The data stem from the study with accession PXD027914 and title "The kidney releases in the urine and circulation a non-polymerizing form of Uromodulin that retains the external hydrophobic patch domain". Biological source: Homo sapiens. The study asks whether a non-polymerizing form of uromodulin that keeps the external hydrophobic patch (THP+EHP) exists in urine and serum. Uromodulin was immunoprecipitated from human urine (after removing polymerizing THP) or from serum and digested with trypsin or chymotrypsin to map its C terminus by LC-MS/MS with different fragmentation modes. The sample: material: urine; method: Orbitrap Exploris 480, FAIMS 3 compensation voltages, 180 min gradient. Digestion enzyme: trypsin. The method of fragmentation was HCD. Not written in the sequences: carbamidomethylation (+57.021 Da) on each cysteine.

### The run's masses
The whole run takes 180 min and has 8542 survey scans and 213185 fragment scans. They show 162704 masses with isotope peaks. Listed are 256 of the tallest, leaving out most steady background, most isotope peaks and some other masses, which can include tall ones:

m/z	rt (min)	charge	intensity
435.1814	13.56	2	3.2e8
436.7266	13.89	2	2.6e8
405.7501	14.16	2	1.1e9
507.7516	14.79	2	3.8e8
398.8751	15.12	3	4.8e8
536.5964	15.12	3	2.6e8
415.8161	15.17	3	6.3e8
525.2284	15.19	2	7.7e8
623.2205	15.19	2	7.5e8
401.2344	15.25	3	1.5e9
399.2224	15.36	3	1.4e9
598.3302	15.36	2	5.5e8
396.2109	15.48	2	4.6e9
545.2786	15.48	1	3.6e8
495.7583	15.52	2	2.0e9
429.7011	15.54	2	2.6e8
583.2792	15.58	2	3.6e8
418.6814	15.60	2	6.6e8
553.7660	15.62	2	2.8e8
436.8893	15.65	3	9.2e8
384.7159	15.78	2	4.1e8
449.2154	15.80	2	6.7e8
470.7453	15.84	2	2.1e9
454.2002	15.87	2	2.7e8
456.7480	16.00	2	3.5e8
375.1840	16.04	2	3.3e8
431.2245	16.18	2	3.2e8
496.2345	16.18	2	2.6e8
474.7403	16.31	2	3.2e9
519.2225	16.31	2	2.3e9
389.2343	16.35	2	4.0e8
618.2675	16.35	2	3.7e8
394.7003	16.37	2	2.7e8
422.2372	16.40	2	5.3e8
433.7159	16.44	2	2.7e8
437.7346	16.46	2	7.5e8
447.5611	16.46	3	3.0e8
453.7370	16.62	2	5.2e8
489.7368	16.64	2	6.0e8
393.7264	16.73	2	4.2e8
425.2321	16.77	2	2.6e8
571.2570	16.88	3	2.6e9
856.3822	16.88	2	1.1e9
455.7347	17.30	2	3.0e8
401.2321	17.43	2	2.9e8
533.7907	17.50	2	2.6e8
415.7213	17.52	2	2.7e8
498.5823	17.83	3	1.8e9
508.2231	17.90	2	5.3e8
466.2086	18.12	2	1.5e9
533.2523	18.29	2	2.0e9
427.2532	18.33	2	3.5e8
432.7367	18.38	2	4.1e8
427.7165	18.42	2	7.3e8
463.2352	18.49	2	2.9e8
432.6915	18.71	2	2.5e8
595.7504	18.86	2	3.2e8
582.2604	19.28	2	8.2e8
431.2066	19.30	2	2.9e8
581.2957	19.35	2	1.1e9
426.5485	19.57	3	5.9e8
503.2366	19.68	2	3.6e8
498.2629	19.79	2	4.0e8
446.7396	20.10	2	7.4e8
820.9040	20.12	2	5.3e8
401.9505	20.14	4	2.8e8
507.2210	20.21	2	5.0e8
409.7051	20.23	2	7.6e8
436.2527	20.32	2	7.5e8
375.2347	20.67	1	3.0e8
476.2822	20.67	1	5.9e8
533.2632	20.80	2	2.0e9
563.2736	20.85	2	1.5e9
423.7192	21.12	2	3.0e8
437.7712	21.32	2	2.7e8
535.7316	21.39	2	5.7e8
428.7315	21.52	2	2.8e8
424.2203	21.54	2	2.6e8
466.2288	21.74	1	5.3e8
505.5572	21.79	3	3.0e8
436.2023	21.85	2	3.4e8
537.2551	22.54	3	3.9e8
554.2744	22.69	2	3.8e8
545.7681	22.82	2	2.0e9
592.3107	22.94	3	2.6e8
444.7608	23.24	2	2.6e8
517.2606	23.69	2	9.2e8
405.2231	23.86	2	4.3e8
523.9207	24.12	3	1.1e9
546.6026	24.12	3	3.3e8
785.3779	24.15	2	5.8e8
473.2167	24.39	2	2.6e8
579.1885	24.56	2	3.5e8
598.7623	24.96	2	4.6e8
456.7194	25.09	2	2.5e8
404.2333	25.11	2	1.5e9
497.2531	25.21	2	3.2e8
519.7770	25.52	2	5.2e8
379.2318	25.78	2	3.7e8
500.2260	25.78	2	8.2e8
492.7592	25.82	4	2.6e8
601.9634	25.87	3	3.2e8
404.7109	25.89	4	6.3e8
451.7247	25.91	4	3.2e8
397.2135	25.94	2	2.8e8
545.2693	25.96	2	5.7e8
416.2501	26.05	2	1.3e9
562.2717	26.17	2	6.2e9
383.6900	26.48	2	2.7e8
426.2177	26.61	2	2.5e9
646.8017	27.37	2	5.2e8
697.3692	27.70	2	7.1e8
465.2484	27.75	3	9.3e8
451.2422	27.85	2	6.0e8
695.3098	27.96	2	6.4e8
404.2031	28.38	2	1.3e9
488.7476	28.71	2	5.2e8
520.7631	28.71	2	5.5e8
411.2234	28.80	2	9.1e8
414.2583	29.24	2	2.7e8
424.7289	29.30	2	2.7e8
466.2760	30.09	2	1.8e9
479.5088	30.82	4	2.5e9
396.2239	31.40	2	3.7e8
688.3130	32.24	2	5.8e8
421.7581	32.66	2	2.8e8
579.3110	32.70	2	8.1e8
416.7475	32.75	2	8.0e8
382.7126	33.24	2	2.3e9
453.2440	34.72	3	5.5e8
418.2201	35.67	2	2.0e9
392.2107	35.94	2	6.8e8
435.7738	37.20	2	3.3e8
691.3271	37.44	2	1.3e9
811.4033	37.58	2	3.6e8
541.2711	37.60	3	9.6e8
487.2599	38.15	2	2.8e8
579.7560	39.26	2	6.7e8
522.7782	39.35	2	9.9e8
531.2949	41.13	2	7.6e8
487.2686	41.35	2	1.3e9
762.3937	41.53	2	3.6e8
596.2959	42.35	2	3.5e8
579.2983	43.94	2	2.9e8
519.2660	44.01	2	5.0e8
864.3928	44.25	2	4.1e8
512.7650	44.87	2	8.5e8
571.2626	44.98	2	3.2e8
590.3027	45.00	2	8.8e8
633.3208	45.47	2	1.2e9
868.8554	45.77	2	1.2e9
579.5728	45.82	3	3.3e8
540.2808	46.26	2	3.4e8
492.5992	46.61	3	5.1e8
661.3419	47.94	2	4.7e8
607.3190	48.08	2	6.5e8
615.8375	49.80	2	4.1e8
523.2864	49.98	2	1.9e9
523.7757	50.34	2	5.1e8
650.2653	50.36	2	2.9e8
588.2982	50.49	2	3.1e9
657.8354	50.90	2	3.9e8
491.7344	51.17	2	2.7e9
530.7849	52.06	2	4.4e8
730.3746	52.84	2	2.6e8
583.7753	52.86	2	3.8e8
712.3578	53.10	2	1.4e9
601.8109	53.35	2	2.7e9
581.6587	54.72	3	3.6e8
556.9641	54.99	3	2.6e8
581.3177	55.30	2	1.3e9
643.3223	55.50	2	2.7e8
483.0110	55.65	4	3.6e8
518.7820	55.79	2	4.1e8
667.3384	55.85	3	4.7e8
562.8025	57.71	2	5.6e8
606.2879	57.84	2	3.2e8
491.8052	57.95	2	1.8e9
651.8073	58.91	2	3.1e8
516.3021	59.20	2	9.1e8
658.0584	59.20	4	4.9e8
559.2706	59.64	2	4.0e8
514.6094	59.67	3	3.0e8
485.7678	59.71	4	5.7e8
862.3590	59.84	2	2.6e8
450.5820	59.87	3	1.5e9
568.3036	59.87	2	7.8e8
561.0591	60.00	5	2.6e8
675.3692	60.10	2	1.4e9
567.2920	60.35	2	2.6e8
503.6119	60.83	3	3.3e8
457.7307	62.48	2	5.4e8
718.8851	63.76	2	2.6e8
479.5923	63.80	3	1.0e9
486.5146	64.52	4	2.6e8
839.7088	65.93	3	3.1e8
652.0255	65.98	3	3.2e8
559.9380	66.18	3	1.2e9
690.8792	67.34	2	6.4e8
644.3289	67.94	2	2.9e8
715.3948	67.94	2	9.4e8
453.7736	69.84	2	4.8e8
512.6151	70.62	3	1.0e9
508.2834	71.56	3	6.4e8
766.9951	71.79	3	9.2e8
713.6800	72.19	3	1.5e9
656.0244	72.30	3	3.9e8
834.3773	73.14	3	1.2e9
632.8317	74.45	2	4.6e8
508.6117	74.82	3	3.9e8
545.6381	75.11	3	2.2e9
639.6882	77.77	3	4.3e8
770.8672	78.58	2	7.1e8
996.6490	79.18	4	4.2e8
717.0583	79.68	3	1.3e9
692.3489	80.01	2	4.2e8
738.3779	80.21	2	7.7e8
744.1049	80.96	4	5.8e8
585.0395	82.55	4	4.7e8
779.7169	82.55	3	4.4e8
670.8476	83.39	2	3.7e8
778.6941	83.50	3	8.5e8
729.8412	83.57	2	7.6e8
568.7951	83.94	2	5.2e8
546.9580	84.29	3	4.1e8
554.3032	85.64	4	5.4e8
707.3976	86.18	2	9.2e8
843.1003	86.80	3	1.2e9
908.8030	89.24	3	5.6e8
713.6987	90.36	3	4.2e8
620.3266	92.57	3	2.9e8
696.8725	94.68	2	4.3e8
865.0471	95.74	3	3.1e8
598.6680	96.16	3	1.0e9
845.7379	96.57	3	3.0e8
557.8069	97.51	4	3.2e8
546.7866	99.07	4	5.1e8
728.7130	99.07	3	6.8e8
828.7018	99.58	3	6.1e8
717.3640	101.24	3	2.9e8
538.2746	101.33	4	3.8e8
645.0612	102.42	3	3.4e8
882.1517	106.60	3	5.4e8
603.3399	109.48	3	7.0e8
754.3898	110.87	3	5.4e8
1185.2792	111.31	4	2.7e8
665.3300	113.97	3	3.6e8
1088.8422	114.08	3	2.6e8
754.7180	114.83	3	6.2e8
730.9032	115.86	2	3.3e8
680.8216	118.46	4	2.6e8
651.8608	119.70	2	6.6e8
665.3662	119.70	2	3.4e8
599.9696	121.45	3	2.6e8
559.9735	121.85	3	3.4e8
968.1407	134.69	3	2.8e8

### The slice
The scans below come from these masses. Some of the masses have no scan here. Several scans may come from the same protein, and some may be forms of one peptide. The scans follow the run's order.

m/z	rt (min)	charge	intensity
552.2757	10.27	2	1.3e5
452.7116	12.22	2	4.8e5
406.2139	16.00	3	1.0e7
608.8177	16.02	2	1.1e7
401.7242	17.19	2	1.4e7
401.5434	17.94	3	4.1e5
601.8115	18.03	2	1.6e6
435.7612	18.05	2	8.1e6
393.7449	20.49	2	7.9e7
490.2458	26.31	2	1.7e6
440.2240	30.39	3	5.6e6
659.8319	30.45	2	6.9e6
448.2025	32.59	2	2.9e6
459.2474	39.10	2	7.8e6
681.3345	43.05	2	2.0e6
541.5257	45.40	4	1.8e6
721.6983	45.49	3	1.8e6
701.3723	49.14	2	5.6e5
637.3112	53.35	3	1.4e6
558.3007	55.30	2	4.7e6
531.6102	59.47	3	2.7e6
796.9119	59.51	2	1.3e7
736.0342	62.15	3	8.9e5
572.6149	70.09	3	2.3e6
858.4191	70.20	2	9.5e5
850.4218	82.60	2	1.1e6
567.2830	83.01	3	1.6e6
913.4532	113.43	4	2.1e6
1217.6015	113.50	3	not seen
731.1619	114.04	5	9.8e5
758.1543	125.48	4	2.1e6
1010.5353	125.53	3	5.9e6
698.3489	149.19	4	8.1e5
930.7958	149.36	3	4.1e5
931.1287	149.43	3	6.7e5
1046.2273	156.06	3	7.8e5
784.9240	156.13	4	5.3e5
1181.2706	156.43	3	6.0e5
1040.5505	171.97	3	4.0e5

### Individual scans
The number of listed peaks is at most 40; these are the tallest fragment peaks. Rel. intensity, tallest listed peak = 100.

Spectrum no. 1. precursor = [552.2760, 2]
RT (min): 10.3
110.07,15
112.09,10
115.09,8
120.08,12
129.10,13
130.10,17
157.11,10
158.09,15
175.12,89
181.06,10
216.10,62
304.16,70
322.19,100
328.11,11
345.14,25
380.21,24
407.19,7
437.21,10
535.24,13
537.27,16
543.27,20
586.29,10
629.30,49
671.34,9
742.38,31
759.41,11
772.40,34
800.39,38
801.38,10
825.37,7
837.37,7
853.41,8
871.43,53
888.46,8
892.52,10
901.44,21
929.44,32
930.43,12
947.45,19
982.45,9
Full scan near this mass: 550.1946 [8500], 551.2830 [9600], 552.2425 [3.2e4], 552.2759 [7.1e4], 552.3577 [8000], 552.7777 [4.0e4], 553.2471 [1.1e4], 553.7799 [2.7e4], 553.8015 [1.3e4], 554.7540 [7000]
What it could be:
  SQELGREER - very high
Protein: Protocadherin-12 (PCDH12, Q9NPG4)
Assignments:
y1 175.12
y2 304.16
y6 759.41
y6²⁺ 380.21
y7 888.46
b2 216.10
b3 345.14
b6 671.34
b7 800.39
b8 929.44
y1-H2O 157.11
y1-NH3 158.09
y5-NH3 629.30
y6-NH3 742.38
y7-NH3 871.43
b3-NH3 328.11
a7 772.40
a8 901.44
parent-H2O²⁺ 543.27
imm R-NH3 112.09

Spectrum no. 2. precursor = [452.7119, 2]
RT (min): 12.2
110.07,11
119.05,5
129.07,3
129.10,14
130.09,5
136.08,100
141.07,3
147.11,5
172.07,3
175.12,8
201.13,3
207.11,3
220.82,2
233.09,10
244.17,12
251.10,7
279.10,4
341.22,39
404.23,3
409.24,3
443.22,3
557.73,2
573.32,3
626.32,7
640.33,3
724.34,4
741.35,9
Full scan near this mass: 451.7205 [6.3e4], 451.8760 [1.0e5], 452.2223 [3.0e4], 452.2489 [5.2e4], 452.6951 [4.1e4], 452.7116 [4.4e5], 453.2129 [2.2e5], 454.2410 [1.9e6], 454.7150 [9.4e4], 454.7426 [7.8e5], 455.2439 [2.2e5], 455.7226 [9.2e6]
What it could be:
  YDNGNPPK - very high
Protein: Protocadherin-12 (PCDH12, Q9NPG4)
Assignments:
y1 147.11
y2 244.17
y3 341.22
y6 626.32
y7 741.35
b2 279.10
y1-H2O 129.10
y1-NH3 130.09
a2 251.10
internal NG 172.07
imm Y 136.08

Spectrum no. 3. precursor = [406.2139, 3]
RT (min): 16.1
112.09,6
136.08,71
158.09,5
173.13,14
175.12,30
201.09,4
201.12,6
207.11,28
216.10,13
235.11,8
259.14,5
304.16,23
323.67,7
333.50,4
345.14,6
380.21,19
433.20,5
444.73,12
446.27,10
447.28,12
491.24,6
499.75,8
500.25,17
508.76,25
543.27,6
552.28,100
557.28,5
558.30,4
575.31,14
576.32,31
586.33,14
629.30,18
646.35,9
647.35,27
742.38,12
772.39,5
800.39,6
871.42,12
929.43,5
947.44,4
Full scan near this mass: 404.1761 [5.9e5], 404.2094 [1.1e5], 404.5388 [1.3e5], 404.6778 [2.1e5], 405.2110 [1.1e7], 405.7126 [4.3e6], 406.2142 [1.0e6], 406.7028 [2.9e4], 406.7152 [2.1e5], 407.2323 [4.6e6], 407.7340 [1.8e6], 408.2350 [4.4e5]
Relative to scan 1, the neutral mass is about 113.08 Da heavier. The peaks in common include that scan's y1, y2 and y6²⁺.
What it could be:
  LSQELGREER - very high
Protein: Protocadherin-12 (PCDH12, Q9NPG4)
Assignments:
y1 175.12
y2 304.16
y3 433.20
y5²⁺ 323.67
y6²⁺ 380.21
y7²⁺ 444.73
y8²⁺ 508.76
y9²⁺ 552.28
b2 201.12
y1-NH3 158.09
y5-NH3 629.30
y6-NH3 742.38
y7-NH3 871.42
y8-H2O²⁺ 499.75
y8-NH3²⁺ 500.25
y9-H2O²⁺ 543.27
a2 173.13
internal SQ 216.10
internal SQE 345.14
imm R-NH3 112.09

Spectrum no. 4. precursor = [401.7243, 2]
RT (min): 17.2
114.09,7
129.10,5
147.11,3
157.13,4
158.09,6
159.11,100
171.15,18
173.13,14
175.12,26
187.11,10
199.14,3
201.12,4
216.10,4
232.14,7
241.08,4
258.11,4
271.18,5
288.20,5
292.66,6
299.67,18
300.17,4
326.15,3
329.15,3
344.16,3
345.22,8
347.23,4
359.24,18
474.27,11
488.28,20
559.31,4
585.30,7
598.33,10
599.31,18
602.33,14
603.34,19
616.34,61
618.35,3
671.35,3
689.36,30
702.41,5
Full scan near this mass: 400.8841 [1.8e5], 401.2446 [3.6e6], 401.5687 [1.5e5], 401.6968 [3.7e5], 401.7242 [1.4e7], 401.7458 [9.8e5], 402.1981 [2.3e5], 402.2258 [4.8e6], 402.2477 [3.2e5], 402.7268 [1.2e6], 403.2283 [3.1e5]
What it could be:
  LSQELGR - very high
Protein: Protocadherin-12 (PCDH12, Q9NPG4)
Assignments:
y1 175.12
y2 232.14
y3 345.22
y4 474.27
y5 602.33
y6 689.36
b2 201.12
y1-NH3 158.09
y5-NH3 585.30
y5-H2O²⁺ 292.66
y6-H2O 671.35
a2 173.13

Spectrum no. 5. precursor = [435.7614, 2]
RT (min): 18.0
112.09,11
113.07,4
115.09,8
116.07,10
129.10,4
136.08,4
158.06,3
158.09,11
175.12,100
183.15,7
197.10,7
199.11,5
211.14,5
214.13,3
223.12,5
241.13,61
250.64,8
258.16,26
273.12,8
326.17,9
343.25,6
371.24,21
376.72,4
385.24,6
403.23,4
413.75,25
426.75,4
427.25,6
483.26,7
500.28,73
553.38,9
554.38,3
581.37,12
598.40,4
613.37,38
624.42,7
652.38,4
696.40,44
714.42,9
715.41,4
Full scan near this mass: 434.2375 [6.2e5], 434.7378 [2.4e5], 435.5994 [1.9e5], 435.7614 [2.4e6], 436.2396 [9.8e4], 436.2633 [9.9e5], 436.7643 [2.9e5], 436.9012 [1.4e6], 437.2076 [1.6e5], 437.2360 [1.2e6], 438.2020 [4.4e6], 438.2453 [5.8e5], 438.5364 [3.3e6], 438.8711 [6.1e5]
What it could be:
  TRIPLDR - very high
Protein: Protocadherin-12 (PCDH12, Q9NPG4)
Assignments:
y1 175.12
y3 403.23
y4 500.28
y4²⁺ 250.64
y5 613.37
y6²⁺ 385.24
b2 258.16
b3 371.24
b5 581.37
b6 696.40
y1-NH3 158.09
y2-NH3 273.12
y4-NH3 483.26
y6-NH3²⁺ 376.72
b2-NH3 241.13
a3 343.25
a5 553.38
parent-H2O²⁺ 426.75
internal IP-CO 183.15
internal IP 211.14
internal PLD 326.17
imm R-NH3 112.09

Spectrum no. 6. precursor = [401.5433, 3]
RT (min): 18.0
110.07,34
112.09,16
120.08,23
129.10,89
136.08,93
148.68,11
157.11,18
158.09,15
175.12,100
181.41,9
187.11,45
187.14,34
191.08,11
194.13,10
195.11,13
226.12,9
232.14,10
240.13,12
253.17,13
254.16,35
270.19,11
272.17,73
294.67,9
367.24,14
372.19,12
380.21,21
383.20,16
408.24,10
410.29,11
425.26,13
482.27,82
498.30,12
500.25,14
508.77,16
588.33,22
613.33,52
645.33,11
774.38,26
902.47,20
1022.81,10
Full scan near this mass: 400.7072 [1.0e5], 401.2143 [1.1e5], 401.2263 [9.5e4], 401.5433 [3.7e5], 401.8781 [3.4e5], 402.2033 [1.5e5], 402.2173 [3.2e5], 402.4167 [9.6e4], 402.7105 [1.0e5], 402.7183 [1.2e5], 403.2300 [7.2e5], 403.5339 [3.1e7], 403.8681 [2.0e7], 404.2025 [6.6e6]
What it could be:
  RPLDYEKNPA - very high
Protein: Protocadherin-12 (PCDH12, Q9NPG4)
Assignments:
y2 187.11
b2 254.16
b3 367.24
b4 482.27
b5 645.33
b6 774.38
b7 902.47
b3-H2O²⁺ 175.12
b8-NH3²⁺ 500.25
imm R-NH3 112.09
imm Y 136.08

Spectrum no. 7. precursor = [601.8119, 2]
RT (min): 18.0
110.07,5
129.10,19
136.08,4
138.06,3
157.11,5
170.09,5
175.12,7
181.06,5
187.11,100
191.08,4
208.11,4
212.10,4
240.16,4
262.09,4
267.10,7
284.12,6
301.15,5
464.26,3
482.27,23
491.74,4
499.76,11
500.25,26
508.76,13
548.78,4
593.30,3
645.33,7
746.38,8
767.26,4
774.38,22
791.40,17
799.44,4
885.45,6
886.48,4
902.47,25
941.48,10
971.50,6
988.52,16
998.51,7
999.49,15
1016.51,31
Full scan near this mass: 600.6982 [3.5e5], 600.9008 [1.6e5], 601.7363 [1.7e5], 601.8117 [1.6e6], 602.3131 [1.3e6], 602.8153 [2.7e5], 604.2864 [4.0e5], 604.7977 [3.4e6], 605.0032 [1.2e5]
Same neutral mass as scan 6, in a different charge state and at about the same time. Shared peaks include scan 6's b4, b5, b6, b7 and y2.
What it could be:
  RPLDYEKNPA - very high
Protein: Protocadherin-12 (PCDH12, Q9NPG4)
Assignments:
y2 187.11
y3 301.15
b4 482.27
b5 645.33
b6 774.38
b7 902.47
b8 1016.51
b8²⁺ 508.76
y3-NH3 284.12
b4-H2O 464.26
b7-NH3 885.45
b8-H2O 998.51
b8-NH3 999.49
b8-H2O²⁺ 499.76
b8-NH3²⁺ 500.25
b9-NH3²⁺ 548.78
a8 988.52
parent-NH3²⁺ 593.30
internal NP 212.10
internal PLDYEK 746.38
imm Y 136.08

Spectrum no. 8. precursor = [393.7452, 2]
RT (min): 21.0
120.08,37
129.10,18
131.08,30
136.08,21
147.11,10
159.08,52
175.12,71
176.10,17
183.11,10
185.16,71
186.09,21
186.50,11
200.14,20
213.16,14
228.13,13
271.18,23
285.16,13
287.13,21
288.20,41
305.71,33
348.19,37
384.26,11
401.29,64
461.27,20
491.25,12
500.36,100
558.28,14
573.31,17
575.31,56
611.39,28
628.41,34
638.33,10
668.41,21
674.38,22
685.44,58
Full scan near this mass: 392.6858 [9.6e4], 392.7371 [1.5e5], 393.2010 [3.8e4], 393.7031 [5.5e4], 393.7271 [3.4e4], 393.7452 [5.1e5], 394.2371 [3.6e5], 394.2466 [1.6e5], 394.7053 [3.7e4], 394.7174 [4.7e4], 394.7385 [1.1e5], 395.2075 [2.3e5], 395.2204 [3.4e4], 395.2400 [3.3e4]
What it could be:
  TGQVILR - very high
Protein: Protocadherin-12 (PCDH12, Q9NPG4)
Assignments:
y1 175.12
y2 288.20
y3 401.29
y4 500.36
y5 628.41
y6 685.44
b2 159.08
b3 287.13
y2-NH3 271.18
y3-NH3 384.26
y5-NH3 611.39
y6-NH3 668.41
a2 131.08
internal VI-CO 185.16
internal GQ 186.09
internal QV-CO 200.14
internal VI 213.16
internal QV 228.13

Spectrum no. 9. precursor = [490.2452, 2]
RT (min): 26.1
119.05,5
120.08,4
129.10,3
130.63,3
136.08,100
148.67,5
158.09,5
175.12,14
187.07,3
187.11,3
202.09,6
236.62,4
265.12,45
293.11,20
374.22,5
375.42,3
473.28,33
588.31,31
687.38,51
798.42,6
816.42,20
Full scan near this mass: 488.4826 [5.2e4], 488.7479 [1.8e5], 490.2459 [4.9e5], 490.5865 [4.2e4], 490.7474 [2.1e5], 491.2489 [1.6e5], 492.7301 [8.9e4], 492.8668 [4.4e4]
What it could be:
  YEVDVQAR - very high
Protein: Protocadherin-12 (PCDH12, Q9NPG4)
Assignments:
y1 175.12
y3 374.22
y4 473.28
y5 588.31
y6 687.38
y7 816.42
b2 293.11
y1-NH3 158.09
y7-H2O 798.42
a2 265.12
imm Y 136.08

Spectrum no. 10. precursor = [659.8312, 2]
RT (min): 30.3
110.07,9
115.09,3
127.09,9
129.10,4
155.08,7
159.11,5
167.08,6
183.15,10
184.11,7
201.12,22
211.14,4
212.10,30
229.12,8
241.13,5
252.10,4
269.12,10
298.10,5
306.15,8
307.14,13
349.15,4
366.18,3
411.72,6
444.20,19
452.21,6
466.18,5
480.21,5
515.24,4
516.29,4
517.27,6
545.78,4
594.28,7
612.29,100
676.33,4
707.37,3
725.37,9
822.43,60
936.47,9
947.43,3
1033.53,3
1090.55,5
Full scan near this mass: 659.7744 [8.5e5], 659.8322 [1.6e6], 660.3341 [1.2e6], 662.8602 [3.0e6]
What it could be:
  DLGPNPIPAHCK - very high
Protein: Protocadherin-12 (PCDH12, Q9NPG4) (or a close relative)
Assignments:
y2 307.14
y3 444.20
y4 515.24
y5 612.29
y6 725.37
y7 822.43
y7²⁺ 411.72
y8 936.47
y9 1033.53
y9²⁺ 517.27
y10 1090.55
y10²⁺ 545.78
b2 229.12
b6 594.28
b7 707.37
y1-H2O 129.10
b5-NH3 480.21
a2 201.12
internal GP-CO 127.09
internal GP 155.08
internal PI-CO 183.15
internal PN-CO 184.11
internal PI 211.14
internal PN 212.10
internal GPN 269.12
internal HC 298.10
internal PAH 306.15
internal GPNP 366.18
internal PAHC 466.18
internal PIPAH 516.29
imm H 110.07

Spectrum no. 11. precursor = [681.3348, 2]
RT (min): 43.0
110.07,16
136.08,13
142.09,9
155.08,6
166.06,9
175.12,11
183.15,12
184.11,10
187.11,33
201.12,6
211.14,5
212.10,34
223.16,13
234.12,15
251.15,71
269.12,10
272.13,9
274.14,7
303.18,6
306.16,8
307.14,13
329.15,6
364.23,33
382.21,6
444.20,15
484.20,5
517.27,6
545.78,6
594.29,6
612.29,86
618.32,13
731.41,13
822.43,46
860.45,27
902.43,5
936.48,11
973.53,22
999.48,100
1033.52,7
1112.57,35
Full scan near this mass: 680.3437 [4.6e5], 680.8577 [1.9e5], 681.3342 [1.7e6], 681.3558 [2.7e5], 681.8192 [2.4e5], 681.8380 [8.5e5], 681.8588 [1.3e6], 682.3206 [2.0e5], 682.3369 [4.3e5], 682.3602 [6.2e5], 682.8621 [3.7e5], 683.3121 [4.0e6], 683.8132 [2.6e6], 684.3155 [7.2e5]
Relative to scan 10, this peptide measures about 43.01 Da heavier. Shared peaks include scan 10's y2, y3, y5, y7, y8, y9, y9²⁺ and y10²⁺. Moved by the same mass: scan 10's b2 to 272.13.
What it could be:
  [+43.0058]-DLGPNPIPAHCK - moderate
Protein: Protocadherin-12 (PCDH12, Q9NPG4) (or a close relative), if the peptide is right
Assignments:
y2 307.14
y3 444.20
y5 612.29
y7 822.43
y8 936.48
y9 1033.52
y9²⁺ 517.27
y10²⁺ 545.78
b2 272.13
b3 329.15
internal GPN 269.12
internal PAH 306.16
internal LGPN 382.21
imm H 110.07

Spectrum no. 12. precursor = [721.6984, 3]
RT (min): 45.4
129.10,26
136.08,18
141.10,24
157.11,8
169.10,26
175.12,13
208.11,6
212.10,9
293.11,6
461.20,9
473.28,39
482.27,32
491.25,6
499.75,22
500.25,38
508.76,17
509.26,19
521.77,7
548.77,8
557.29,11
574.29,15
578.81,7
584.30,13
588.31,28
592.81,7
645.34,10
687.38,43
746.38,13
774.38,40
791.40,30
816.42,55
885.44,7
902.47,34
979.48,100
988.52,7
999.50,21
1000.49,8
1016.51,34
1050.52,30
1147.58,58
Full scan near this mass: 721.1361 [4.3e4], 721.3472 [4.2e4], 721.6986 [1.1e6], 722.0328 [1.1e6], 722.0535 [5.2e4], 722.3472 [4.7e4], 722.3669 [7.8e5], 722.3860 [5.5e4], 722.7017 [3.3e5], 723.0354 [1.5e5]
Relative to scan 7, the neutral mass is about 960.46 Da heavier. Recurring here: that scan's b4, b5, b6, b7, b8 and b8²⁺. Shifted by that mass: that scan's y2 to 1147.58 (y10 here).
What it could be:
  RPLDYEKNPAYEVDVQAR - very high
Protein: Protocadherin-12 (PCDH12, Q9NPG4)
Assignments:
y1 175.12
y4 473.28
y5 588.31
y6 687.38
y7 816.42
y8 979.48
y9 1050.52
y10 1147.58
y10²⁺ 574.29
b4 482.27
b5 645.34
b6 774.38
b7 902.47
b8 1016.51
b8²⁺ 508.76
b9²⁺ 557.29
b10²⁺ 592.81
y1-H2O 157.11
b7-NH3 885.44
b8-H2O²⁺ 499.75
b8-NH3²⁺ 500.25
b9-NH3²⁺ 548.77
b10-NH3²⁺ 584.30
a6 746.38
a8 988.52
internal PA-CO 141.10
internal PA 169.10
internal NP 212.10
internal YE 293.11
internal PAYE 461.20
imm Y 136.08
b8²⁺ iso1 509.26

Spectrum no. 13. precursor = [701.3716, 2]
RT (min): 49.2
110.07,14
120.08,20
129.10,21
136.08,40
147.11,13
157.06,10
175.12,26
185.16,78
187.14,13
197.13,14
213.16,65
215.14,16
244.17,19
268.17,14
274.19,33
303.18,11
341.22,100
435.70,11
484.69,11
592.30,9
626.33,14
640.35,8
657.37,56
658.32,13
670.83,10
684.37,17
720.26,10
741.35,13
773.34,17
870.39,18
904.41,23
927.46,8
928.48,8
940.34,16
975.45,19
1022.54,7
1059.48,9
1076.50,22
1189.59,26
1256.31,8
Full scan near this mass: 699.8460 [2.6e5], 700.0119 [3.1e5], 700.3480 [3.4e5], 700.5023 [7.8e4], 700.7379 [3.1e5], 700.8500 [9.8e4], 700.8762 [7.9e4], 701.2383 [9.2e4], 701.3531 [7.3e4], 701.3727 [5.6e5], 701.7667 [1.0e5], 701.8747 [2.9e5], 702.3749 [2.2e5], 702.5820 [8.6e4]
Relative to scan 2, this peptide measures about 497.32 Da heavier. Recurring here: that scan's y1, y2, y3, y6 and y7.
What it could be:
  LVLTAYDNGNPPK - very high
Protein: Protocadherin-12 (PCDH12, Q9NPG4)
Assignments:
y1 147.11
y2 244.17
y3 341.22
y6 626.33
y7 741.35
y8 904.41
y9 975.45
y10 1076.50
y11 1189.59
b2 213.16
y1-H2O 129.10
y10-NH3 1059.48
a2 185.16
internal LT-CO 187.14
internal LT-H2O 197.13
internal LT 215.14
imm Y 136.08

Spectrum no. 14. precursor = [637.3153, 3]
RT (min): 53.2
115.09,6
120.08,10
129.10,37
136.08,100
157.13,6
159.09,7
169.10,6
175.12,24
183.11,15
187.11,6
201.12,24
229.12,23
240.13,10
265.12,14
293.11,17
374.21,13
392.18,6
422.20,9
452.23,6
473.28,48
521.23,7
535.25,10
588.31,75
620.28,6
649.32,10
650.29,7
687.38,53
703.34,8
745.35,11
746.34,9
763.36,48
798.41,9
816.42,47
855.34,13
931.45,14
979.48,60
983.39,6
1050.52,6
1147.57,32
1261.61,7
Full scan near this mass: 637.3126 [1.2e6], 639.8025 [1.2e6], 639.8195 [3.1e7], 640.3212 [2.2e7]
Relative to scan 12, the neutral mass is about 253.15 Da lighter. Shared peaks include scan 12's y1, y4, y5, y6, y7, y8, y9 and y10. Shifted by that mass: scan 12's b4 to 229.12 (b2 here), b5 to 392.18 (b3 here), b6 to 521.23 (b4 here), b7 to 649.32 (b5 here), b8 to 763.36 (b6 here).
What it could be:
  LDYEKNPAYEVDVQAR - very high
Protein: Protocadherin-12 (PCDH12, Q9NPG4)
Assignments:
y1 175.12
y3 374.21
y4 473.28
y5 588.31
y6 687.38
y7 816.42
y8 979.48
y9 1050.52
y10 1147.57
y11 1261.61
b2 229.12
b3 392.18
b4 521.23
b5 649.32
b6 763.36
b8 931.45
y7-H2O 798.41
b6-H2O 745.35
b7-NH3²⁺ 422.20
a2 201.12
internal PA 169.10
internal YE-CO 265.12
internal YE 293.11
internal YEKN 535.25
imm Y 136.08

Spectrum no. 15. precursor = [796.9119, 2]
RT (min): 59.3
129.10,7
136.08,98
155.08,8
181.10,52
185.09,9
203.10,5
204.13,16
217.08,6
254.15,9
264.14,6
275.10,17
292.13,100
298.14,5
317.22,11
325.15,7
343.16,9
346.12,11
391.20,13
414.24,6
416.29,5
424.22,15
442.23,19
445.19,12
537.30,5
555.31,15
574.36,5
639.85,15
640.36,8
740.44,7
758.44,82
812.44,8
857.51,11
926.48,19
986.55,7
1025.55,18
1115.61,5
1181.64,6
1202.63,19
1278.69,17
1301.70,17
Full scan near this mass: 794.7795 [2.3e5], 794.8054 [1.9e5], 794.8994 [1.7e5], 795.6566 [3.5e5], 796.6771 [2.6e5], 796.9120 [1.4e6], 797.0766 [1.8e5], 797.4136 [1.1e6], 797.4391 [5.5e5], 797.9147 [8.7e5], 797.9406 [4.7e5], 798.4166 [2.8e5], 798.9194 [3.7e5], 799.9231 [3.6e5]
What it could be:
  YQVSEEVPSGTVIGK - very high
Protein: Protocadherin-12 (PCDH12, Q9NPG4)
Assignments:
y2 204.13
y3 317.22
y4 416.29
y6 574.36
y8 758.44
y9 857.51
y10 986.55
y11 1115.61
y12 1202.63
y13 1301.70
b2 292.13
b3 391.20
y1-H2O 129.10
y8-H2O 740.44
b2-NH3 275.10
a2 264.14
internal PS 185.09
internal SE 217.08
internal PSGT 343.16
internal SEE 346.12
internal PSGTV 442.23
internal VSEE 445.19
internal PSGTVI 555.31
imm Y 136.08

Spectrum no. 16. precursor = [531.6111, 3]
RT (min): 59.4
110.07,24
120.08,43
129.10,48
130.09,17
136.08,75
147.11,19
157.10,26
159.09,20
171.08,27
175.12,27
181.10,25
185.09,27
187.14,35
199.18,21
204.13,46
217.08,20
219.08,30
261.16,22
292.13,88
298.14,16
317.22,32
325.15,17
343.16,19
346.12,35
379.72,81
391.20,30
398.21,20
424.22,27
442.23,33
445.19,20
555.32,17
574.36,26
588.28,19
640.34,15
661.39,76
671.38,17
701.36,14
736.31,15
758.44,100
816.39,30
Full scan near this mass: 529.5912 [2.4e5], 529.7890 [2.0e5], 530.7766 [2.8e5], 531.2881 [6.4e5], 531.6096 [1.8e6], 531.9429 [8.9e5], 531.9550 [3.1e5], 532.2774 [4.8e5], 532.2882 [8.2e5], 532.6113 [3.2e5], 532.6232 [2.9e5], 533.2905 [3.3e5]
The same neutral mass as scan 15, at another charge and at about the same time. Shared peaks include scan 15's b2, b3, y2, y3, y6 and y8.
What it could be:
  YQVSEEVPSGTVIGK - very high
Protein: Protocadherin-12 (PCDH12, Q9NPG4)
Assignments:
y1 147.11
y2 204.13
y3 317.22
y6 574.36
y7 661.39
y8 758.44
y8²⁺ 379.72
b2 292.13
b3 391.20
b6 736.31
y1-H2O 129.10
y1-NH3 130.09
internal PS-CO 157.10
internal PS 185.09
internal SE 217.08
internal PSGT 343.16
internal SEE 346.12
internal PSGTV 442.23
internal VSEE 445.19
imm Y 136.08

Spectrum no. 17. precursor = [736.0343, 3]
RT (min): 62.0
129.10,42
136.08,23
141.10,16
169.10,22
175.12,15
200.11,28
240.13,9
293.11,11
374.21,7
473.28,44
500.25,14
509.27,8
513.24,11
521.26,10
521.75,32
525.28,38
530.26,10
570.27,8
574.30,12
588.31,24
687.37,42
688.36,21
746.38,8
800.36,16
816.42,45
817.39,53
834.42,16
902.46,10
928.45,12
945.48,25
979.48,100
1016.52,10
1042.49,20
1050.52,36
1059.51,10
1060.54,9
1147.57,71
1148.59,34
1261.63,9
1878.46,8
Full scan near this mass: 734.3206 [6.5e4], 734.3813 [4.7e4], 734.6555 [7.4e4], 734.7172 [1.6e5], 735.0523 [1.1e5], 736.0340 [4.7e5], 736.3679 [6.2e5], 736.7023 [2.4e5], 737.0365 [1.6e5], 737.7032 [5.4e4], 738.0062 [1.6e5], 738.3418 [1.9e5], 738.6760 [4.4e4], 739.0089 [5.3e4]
Against scan 12, this peptide measures about 43.01 Da heavier. Shared peaks include scan 12's y4, y5, y6, y7, y8, y9, y10 and y10²⁺. Shifted by that mass, divided by the ion's charge: that scan's b4 to 525.28, b6 to 817.39, b7 to 945.48, b8 to 1059.51, b8²⁺ to 530.26.
What it could be:
  [+43.0058]-RPLDYEKNPAYEVDVQAR - high
Protein: Protocadherin-12 (PCDH12, Q9NPG4)
Assignments:
y1 175.12
y3 374.21
y4 473.28
y5 588.31
y6 687.37
y7 816.42
y8 979.48
y9 1050.52
y10 1147.57
y10²⁺ 574.30
y11 1261.63
b1 200.11
b4 525.28
b6 817.39
b7 945.48
b8 1059.51
b8²⁺ 530.26
b6-NH3 800.36
b7-NH3 928.45
b8-NH3 1042.49
b8-H2O²⁺ 521.26
b8-NH3²⁺ 521.75
b9-NH3²⁺ 570.27
internal PA-CO 141.10
internal PA 169.10
internal YE 293.11
imm Y 136.08

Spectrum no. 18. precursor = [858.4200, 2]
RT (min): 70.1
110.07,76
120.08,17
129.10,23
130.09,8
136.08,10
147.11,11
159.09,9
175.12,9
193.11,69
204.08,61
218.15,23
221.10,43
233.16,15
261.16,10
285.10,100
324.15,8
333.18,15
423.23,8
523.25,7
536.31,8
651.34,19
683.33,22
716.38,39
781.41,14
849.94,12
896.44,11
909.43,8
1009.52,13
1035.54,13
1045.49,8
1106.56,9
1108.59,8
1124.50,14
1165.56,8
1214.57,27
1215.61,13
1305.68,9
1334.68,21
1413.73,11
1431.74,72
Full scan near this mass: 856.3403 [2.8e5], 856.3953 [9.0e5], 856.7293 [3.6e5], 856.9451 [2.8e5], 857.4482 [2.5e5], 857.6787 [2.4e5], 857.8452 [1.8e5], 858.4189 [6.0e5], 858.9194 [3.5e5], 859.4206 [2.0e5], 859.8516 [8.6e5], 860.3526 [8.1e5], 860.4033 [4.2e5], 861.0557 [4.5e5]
What it could be:
  HM[+15.9949]PPEVLDTFSIDAK - very high
Protein: Protocadherin-12 (PCDH12, Q9NPG4)
Assignments:
y1 147.11
y2 218.15
y3 333.18
y7 781.41
y8 896.44
y9 1009.52
y10 1108.59
y12 1334.68
y13 1431.74
y13²⁺ 716.38
b2 285.10
y1-H2O 129.10
y1-NH3 130.09
y13-H2O 1413.73
b2-CH4SO 221.10
b12-H2O²⁺ 683.33
internal PPE 324.15
internal PPEV 423.23
internal PPEVL 536.31
internal PPEVLD 651.34
imm H 110.07
imm F 120.08

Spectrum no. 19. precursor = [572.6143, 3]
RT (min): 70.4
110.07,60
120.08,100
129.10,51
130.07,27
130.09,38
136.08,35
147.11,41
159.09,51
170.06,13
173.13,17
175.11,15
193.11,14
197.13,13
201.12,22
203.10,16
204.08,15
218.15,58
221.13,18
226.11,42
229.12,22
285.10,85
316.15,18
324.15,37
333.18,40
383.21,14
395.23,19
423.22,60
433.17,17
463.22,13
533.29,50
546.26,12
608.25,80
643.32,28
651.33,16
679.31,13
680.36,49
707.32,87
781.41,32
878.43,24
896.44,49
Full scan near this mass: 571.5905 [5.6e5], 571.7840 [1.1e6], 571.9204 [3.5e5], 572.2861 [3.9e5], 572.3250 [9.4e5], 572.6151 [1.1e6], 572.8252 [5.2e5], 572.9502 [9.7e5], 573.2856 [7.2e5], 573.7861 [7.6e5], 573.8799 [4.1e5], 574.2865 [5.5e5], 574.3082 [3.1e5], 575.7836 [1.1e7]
The same neutral mass as scan 18, in a different charge state and at about the same time. Shared peaks include that scan's b2, y1, y2, y3, y7 and y8.
What it could be:
  HM[+15.9949]PPEVLDTFSIDAK - very high
Protein: Protocadherin-12 (PCDH12, Q9NPG4)
Assignments:
y1 147.11
y2 218.15
y3 333.18
y5 533.29
y6 680.36
y7 781.41
y8 896.44
b2 285.10
b5 608.25
b6 707.32
y1-H2O 129.10
y1-NH3 130.09
y2-NH3 201.12
y3-NH3 316.15
y8-H2O 878.43
b6-CH4SO 643.32
internal EV 229.12
internal PPE 324.15
internal PPEV 423.22
internal FSID 463.22
internal PPEVLD 651.33
imm H 110.07
imm F 120.08

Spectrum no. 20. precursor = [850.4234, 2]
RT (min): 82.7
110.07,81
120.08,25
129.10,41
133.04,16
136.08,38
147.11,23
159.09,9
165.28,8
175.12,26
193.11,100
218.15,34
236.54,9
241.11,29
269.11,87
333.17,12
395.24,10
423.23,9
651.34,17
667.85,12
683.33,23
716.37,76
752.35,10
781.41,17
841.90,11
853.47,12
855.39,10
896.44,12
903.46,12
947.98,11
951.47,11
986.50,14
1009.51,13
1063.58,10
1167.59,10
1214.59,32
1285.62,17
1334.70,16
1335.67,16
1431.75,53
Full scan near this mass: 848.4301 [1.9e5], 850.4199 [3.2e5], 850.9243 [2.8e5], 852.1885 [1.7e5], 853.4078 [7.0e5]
Relative to scan 19, the neutral mass is about 15.99 Da lighter. Recurring here: that scan's y1, y2, y3, y7 and y8. Moved by the same mass: that scan's b2 to 269.11.
What it could be:
  HMPPEVLDTFSIDAK - very high
Protein: Protocadherin-12 (PCDH12, Q9NPG4)
Assignments:
y1 147.11
y2 218.15
y3 333.17
y7 781.41
y8 896.44
y9 1009.51
y12 1334.70
y12²⁺ 667.85
y13 1431.75
y13²⁺ 716.37
b2 269.11
y1-H2O 129.10
a2 241.11
parent-NH3²⁺ 841.90
internal PPEV 423.23
internal PPEVLD 651.34
imm H 110.07
imm F 120.08

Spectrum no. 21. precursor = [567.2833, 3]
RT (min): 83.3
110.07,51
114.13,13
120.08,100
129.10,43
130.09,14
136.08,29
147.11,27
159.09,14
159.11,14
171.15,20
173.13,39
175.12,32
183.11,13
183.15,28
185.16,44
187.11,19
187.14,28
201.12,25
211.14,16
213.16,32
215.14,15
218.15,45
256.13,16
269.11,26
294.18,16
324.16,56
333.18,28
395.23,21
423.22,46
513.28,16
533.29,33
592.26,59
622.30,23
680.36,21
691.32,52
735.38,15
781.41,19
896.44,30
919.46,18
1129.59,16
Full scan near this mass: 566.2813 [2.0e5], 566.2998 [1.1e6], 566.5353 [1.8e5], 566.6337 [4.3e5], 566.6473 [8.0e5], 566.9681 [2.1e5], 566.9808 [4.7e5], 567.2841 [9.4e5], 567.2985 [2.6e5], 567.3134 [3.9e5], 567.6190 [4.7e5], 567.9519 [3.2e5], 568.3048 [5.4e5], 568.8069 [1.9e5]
The same neutral mass as scan 20, at another charge. Shared peaks include that scan's b2, y1, y2, y3, y7 and y8.
What it could be:
  HMPPEVLDTFSIDAK - very high
Protein: Protocadherin-12 (PCDH12, Q9NPG4)
Assignments:
y1 147.11
y2 218.15
y3 333.18
y5 533.29
y6 680.36
y7 781.41
y8 896.44
b2 269.11
b5 592.26
b6 691.32
y1-H2O 129.10
y1-NH3 130.09
y2-NH3 201.12
internal VL-CO 185.16
internal VL 213.16
internal PPE 324.16
internal PPEV 423.22
imm H 110.07
imm F 120.08

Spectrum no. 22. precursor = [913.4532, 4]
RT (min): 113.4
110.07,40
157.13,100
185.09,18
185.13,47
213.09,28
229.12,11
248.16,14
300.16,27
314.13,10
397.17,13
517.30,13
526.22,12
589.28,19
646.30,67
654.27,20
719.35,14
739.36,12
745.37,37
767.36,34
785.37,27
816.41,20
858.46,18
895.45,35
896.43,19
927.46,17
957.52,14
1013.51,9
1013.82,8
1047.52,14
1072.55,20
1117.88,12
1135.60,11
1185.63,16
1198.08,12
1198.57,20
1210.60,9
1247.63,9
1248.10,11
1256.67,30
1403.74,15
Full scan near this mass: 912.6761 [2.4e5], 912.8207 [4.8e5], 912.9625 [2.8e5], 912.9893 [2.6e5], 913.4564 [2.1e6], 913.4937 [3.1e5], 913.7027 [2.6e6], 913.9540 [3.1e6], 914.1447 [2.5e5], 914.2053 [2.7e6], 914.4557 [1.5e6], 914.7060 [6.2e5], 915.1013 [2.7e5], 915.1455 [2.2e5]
What it could be:
  ALDPDTGPNTLHTYTLSPSEHFALDVIVGPDETK - high
Protein: Protocadherin-12 (PCDH12, Q9NPG4)
Assignments:
y2 248.16
y5 589.28
y6 646.30
y7 745.37
y8 858.46
y9 957.52
y10 1072.55
y11 1185.63
y12 1256.67
y13 1403.74
y17²⁺ 927.46
y28³⁺ 1013.51
y31³⁺ 1117.88
b2 185.13
b3 300.16
b8 767.36
a2 157.13
a8 739.36
internal SP 185.09
internal DP 213.09
internal LD 229.12
internal PDT 314.13
imm H 110.07

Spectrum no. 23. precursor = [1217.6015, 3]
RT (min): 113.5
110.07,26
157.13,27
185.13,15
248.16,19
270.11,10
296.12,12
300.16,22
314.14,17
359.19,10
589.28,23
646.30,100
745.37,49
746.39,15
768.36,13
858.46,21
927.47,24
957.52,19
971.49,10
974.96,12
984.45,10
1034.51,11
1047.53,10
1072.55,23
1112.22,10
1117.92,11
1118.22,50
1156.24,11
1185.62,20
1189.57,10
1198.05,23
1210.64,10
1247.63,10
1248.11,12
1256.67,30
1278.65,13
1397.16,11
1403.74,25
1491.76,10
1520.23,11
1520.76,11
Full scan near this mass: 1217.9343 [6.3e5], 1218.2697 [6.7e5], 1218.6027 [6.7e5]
Same neutral mass as scan 22, in a different charge state and at about the same time. Recurring here: that scan's y7, y8, y9, y10, y11, y12, y13 and y17²⁺.
What it could be:
  ALDPDTGPNTLHTYTLSPSEHFALDVIVGPDETK - high
Protein: Protocadherin-12 (PCDH12, Q9NPG4)
Assignments:
y2 248.16
y5 589.28
y6 646.30
y7 745.37
y8 858.46
y9 957.52
y10 1072.55
y11 1185.62
y12 1256.67
y13 1403.74
y17²⁺ 927.47
y23²⁺ 1278.65
b2 185.13
b3 300.16
b22²⁺ 1198.05
b26²⁺ 1397.16
y3-H2O 359.19
b22-NH3²⁺ 1189.57
a2 157.13
internal GPD 270.11
internal PDT-H2O 296.12
internal PDT 314.14
imm H 110.07

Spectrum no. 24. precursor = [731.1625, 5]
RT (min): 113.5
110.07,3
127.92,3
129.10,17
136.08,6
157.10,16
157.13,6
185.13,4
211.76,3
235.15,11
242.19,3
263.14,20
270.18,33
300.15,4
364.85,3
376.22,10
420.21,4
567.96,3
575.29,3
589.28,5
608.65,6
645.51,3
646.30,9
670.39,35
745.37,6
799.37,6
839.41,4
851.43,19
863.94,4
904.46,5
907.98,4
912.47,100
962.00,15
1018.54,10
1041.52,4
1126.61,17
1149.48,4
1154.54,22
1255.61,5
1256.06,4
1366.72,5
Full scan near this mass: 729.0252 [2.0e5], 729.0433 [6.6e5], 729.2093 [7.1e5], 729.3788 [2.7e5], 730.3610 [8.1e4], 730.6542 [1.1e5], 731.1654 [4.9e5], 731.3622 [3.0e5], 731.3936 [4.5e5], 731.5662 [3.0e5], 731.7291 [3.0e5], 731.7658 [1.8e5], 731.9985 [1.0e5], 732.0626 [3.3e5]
What it could be:
  ALDPDTGPNTLHTYTLSPSEHFALDVIVGPDETK with an M+1 precursor - low
Protein: Protocadherin-12 (PCDH12, Q9NPG4), if the peptide is right
Assignments:
y5 589.28
y6 646.30
y7 745.37
b2 185.13
b3 300.15
b15²⁺ 799.37
y1-H2O 129.10
a2 157.13
imm H 110.07
imm Y 136.08

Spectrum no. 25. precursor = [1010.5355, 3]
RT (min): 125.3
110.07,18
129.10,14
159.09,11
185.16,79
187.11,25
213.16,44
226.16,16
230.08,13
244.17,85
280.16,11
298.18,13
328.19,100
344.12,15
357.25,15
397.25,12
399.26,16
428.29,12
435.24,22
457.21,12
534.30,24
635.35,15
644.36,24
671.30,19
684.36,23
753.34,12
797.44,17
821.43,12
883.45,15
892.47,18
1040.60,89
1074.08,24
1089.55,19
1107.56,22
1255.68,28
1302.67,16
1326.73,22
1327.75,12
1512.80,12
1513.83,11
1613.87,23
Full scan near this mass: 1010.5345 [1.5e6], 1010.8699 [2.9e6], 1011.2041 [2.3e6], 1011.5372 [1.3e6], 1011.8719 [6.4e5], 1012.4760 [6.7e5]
What it could be:
  VLDVNDNIPSIHVTWASQPSLVSEALPK - high
Protein: Protocadherin-12 (PCDH12, Q9NPG4)
Assignments:
y2 244.17
y3 357.25
y4 428.29
y6 644.36
y10 1040.60
y12 1255.68
y13 1326.73
y14 1512.80
y15 1613.87
y20²⁺ 1074.08
b2 213.16
b3 328.19
b8 883.45
y1-H2O 129.10
y2-H2O 226.16
b7-NH3 753.34
a2 185.16
internal VS 187.11
internal ND 230.08
internal IPS-H2O 280.16
internal IPS 298.18
internal NDN 344.12
internal PSLV 397.25
internal PSIH 435.24
internal NDNI 457.21
internal PSIHV 534.30
internal PSIHVT 635.35
imm H 110.07
imm W 159.09

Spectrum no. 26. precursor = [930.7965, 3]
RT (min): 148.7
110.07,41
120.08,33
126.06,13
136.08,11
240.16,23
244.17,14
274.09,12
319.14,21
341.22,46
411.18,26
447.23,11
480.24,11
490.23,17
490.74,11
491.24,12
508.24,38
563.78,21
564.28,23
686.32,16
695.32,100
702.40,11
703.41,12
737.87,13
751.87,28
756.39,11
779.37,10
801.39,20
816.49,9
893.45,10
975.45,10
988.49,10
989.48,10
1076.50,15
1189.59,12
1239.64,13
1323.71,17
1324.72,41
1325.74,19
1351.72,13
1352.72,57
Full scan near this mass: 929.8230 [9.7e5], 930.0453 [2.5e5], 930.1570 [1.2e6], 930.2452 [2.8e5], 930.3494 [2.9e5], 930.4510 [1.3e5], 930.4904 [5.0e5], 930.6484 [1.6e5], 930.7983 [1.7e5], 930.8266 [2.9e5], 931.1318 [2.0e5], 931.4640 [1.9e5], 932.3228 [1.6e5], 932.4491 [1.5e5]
Relative to scan 13, the neutral mass is about 1388.64 Da heavier. The peaks in common include scan 13's y2, y3, y9, y10 and y11.
What it could be:
  ELDREIHSFFDLVLTAYDNGNPPK - high
Protein: Protocadherin-12 (PCDH12, Q9NPG4)
Assignments:
y2 244.17
y3 341.22
y9 975.45
y10 1076.50
y11 1189.59
b6 756.39
b7 893.45
b7²⁺ 447.23
b8²⁺ 490.74
b9²⁺ 564.28
b11²⁺ 695.32
b12²⁺ 751.87
b13²⁺ 801.39
b11-H2O²⁺ 686.32
imm H 110.07
imm F 120.08
imm Y 136.08
b8²⁺ iso1 491.24

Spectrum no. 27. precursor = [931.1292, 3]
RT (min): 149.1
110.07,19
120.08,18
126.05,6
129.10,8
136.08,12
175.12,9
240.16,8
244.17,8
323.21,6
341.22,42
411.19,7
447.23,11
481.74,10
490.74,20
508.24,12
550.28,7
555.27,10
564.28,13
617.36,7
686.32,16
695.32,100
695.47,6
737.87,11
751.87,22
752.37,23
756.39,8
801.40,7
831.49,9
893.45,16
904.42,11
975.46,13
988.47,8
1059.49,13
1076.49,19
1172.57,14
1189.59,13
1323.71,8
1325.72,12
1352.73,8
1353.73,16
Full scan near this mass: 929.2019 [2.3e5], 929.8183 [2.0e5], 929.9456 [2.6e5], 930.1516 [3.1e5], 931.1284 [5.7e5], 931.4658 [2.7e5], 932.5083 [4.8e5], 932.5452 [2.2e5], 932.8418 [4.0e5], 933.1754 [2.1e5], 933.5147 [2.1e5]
What it could be:
  ELDREIHSFFDLVLTAYDNGNPPK with an M+1 precursor - very high
Protein: Protocadherin-12 (PCDH12, Q9NPG4)
Assignments:
y2 244.17
y3 341.22
y8 904.42
y9 975.46
y11 1189.59
b6 756.39
b7 893.45
b7²⁺ 447.23
b8²⁺ 490.74
b9²⁺ 564.28
b11²⁺ 695.32
b12²⁺ 751.87
b13²⁺ 801.40
y1-H2O 129.10
y3-H2O 323.21
y10-NH3 1059.49
y11-NH3 1172.57
b8-H2O²⁺ 481.74
b9-H2O²⁺ 555.27
b11-H2O²⁺ 686.32
imm H 110.07
imm F 120.08
imm Y 136.08
b12²⁺ iso1 752.37

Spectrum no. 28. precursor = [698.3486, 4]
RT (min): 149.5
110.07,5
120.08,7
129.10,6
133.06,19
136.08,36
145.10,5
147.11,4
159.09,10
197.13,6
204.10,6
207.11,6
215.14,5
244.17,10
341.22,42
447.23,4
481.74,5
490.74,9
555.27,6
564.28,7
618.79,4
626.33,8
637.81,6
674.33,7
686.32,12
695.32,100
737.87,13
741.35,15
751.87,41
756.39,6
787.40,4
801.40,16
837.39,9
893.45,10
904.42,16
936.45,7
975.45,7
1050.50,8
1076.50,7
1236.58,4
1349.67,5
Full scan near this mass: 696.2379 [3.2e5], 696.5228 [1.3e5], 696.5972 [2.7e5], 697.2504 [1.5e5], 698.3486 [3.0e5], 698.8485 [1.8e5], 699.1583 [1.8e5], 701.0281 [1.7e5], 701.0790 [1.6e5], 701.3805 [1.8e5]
Same neutral mass as scan 26, at another charge. Shared peaks include that scan's b9²⁺, b11²⁺, b12²⁺, b13²⁺, y2, y3, y9 and y10.
What it could be:
  ELDREIHSFFDLVLTAYDNGNPPK - very high
Protein: Protocadherin-12 (PCDH12, Q9NPG4)
Assignments:
y1 147.11
y2 244.17
y3 341.22
y6 626.33
y7 741.35
y8 904.42
y9 975.45
y10 1076.50
b6 756.39
b7 893.45
b7²⁺ 447.23
b8²⁺ 490.74
b9²⁺ 564.28
b10²⁺ 637.81
b11²⁺ 695.32
b12²⁺ 751.87
b13²⁺ 801.40
y1-H2O 129.10
b8-H2O²⁺ 481.74
b9-H2O²⁺ 555.27
b11-H2O²⁺ 686.32
a2 215.14
imm H 110.07
imm F 120.08
imm Y 136.08

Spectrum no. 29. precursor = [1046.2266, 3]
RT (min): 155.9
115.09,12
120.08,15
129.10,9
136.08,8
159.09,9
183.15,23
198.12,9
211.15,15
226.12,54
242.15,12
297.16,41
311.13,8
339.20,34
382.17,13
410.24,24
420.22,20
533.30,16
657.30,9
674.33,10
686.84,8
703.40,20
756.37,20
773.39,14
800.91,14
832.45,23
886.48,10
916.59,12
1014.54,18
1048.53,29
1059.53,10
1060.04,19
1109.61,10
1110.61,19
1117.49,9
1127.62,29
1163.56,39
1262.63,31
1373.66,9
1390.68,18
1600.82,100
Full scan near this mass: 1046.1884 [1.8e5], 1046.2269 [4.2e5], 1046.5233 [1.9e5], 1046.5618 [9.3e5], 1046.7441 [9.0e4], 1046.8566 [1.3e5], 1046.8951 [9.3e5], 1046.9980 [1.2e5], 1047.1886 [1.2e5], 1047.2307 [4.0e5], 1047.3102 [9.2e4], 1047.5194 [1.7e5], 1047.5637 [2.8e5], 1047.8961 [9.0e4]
What it could be:
  QAGAAFQVLQLPQALPIQVDSEEGLLSTGR - high
Protein: Protocadherin-12 (PCDH12, Q9NPG4)
Assignments:
y4 420.22
y5 533.30
y7 703.40
y8 832.45
y10 1048.53
y11 1163.56
y12 1262.63
y13 1390.68
y15 1600.82
y15²⁺ 800.91
b7 674.33
b8 773.39
b9 886.48
b10 1014.54
b11 1127.62
y13-NH3 1373.66
y13-H2O²⁺ 686.84
b4-NH3 311.13
b5-NH3 382.17
b7-NH3 657.30
b8-NH3 756.37
b11-H2O 1109.61
internal LP-CO 183.15
internal PQ-CO 198.12
internal LP 211.15
internal PQ 226.12
internal LQ 242.15
internal PQA 297.16
internal QLP 339.20
internal LPQA 410.24
imm F 120.08

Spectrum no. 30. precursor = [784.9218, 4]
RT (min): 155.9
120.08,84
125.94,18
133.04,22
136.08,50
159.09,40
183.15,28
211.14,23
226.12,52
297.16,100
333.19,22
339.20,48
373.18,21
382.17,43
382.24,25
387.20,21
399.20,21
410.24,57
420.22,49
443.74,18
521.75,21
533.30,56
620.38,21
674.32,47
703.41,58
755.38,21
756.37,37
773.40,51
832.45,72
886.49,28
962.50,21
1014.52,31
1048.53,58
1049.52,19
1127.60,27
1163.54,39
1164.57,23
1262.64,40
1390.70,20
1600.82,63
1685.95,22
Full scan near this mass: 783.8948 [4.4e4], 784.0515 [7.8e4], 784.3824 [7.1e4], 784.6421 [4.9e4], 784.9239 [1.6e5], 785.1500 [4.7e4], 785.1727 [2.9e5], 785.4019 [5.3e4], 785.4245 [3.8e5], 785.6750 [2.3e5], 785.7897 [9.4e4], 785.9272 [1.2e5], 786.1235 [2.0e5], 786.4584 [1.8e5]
Same neutral mass as scan 29, in a different charge state and at about the same time. The peaks in common include scan 29's y5, y7, y8, y10, y11, y12, y13 and y15.
What it could be:
  QAGAAFQVLQLPQALPIQVDSEEGLLSTGR - very high
Protein: Protocadherin-12 (PCDH12, Q9NPG4)
Assignments:
y3 333.19
y4 420.22
y5 533.30
y7 703.41
y8 832.45
y10 1048.53
y11 1163.54
y12 1262.64
y13 1390.70
y15 1600.82
b5 399.20
b7 674.32
b8 773.40
b9 886.49
b10 1014.52
b5-NH3 382.17
b8-H2O 755.38
b8-NH3 756.37
internal LP-CO 183.15
internal LP 211.14
internal PQ 226.12
internal PQA 297.16
internal QLP 339.20
internal LPQA 410.24
imm F 120.08

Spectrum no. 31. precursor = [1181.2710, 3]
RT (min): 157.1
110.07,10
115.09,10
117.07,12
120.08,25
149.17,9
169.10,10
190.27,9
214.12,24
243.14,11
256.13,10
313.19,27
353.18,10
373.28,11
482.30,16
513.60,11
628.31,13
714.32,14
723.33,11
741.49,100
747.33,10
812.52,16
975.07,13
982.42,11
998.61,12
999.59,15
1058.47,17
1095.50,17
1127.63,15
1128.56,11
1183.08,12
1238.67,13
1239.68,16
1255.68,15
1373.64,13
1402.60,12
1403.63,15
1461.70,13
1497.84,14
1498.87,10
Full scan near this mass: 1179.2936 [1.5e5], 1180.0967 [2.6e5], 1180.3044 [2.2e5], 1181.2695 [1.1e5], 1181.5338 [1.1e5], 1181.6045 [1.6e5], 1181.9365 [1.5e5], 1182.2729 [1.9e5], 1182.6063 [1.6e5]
What it could be:
  VNVLDSNDNSPAFAESSLALEIQEDAAPGTLLIK - high
Protein: Protocadherin-12 (PCDH12, Q9NPG4)
Assignments:
y3 373.28
y7 741.49
y8 812.52
y10 998.61
y11 1127.63
y12 1255.68
y14 1497.84
b2 214.12
b3 313.19
b10 1058.47
b13 1373.64
y12-NH3 1238.67
internal PA 169.10
internal PGTLL 482.30
imm F 120.08
y12-NH3 iso1 1239.68

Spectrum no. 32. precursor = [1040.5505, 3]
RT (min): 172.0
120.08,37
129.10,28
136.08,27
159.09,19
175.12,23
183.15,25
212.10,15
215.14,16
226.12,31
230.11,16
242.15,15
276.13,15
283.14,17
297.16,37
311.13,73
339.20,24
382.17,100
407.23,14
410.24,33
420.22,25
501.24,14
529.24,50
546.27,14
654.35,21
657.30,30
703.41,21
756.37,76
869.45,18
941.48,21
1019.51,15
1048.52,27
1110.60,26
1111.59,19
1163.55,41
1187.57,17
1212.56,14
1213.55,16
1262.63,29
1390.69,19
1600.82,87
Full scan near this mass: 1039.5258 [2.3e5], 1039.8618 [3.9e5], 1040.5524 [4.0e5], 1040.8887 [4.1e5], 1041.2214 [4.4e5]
Against scan 29, this peptide measures about 17.03 Da lighter. Recurring here: that scan's y4, y7, y10, y11, y12, y13 and y15. Shifted by that mass: that scan's b7 to 657.30, b8 to 756.37, b9 to 869.45, b11 to 1110.60.
What it could be:
  [-17.0265]-QAGAAFQVLQLPQALPIQVDSEEGLLSTGR - very high
Protein: Protocadherin-12 (PCDH12, Q9NPG4)
Assignments:
y1 175.12
y4 420.22
y7 703.41
y10 1048.52
y11 1163.55
y12 1262.63
y13 1390.69
y15 1600.82
b4 311.13
b5 382.17
b6 529.24
b7 657.30
b8 756.37
b9 869.45
b11 1110.60
a3 212.10
a4 283.14
a6 501.24
internal PQ 226.12
internal LQ 242.15
internal FQ 276.13
internal PQA 297.16
internal QLP 339.20
internal LPQA 410.24
imm F 120.08

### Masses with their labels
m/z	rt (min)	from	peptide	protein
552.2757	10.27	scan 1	SQELGREER	PCDH12
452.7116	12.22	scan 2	YDNGNPPK	PCDH12
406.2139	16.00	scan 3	LSQELGREER	PCDH12
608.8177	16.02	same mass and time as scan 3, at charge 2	LSQELGREER	PCDH12
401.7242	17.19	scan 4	LSQELGR	PCDH12
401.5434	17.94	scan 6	RPLDYEKNPA	PCDH12
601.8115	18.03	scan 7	RPLDYEKNPA	PCDH12
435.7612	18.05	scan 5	TRIPLDR	PCDH12
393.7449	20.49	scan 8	TGQVILR	PCDH12
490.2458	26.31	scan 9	YEVDVQAR	PCDH12
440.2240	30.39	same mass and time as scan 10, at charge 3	DLGPNPIPAHCK	PCDH12 (or a close relative)
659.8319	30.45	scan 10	DLGPNPIPAHCK	PCDH12 (or a close relative)
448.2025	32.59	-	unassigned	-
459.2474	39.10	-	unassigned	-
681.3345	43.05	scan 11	[+43.0058]-DLGPNPIPAHCK (uncertain)	PCDH12 (or a close relative), if the peptide is right
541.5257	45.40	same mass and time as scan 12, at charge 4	RPLDYEKNPAYEVDVQAR	PCDH12
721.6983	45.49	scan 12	RPLDYEKNPAYEVDVQAR	PCDH12
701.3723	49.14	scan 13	LVLTAYDNGNPPK	PCDH12
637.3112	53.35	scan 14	LDYEKNPAYEVDVQAR	PCDH12
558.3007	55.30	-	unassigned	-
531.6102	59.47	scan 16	YQVSEEVPSGTVIGK	PCDH12
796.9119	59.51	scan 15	YQVSEEVPSGTVIGK	PCDH12
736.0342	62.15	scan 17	[+43.0058]-RPLDYEKNPAYEVDVQAR	PCDH12
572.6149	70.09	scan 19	HM[+15.9949]PPEVLDTFSIDAK	PCDH12
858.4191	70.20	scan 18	HM[+15.9949]PPEVLDTFSIDAK	PCDH12
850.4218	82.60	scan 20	HMPPEVLDTFSIDAK	PCDH12
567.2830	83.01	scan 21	HMPPEVLDTFSIDAK	PCDH12
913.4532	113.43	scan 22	ALDPDTGPNTLHTYTLSPSEHFALDVIVGPDETK	PCDH12
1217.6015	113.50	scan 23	ALDPDTGPNTLHTYTLSPSEHFALDVIVGPDETK	PCDH12
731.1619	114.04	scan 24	ALDPDTGPNTLHTYTLSPSEHFALDVIVGPDETK with an M+1 precursor (uncertain)	PCDH12, if the peptide is right
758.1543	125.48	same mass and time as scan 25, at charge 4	VLDVNDNIPSIHVTWASQPSLVSEALPK	PCDH12
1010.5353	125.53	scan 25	VLDVNDNIPSIHVTWASQPSLVSEALPK	PCDH12
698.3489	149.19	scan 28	ELDREIHSFFDLVLTAYDNGNPPK	PCDH12
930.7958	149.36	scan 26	ELDREIHSFFDLVLTAYDNGNPPK	PCDH12
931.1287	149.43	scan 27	ELDREIHSFFDLVLTAYDNGNPPK with an M+1 precursor	PCDH12
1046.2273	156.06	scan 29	QAGAAFQVLQLPQALPIQVDSEEGLLSTGR	PCDH12
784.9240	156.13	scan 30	QAGAAFQVLQLPQALPIQVDSEEGLLSTGR	PCDH12
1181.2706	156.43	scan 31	VNVLDSNDNSPAFAESSLALEIQEDAAPGTLLIK	PCDH12
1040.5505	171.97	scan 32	[-17.0265]-QAGAAFQVLQLPQALPIQVDSEEGLLSTGR	PCDH12

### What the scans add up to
- Scans 1, 2, 3, 4, 5, 6, 7, 8, 9, 10, 12, 13, 14, 15, 16, 17, 18, 19, 20, 21, 22, 23, 25, 26, 27, 28, 29, 30, 31 and 32: 19 peptides of Protocadherin-12 (PCDH12, Q9NPG4). These scans cover residues 34-58, 61-90, 152-192, 201-224, 232-265, 286-337 and 342-369 of its 1184 residues. 1 of the peptides could also come from a close relative. Scans 11 and 24 may belong here too.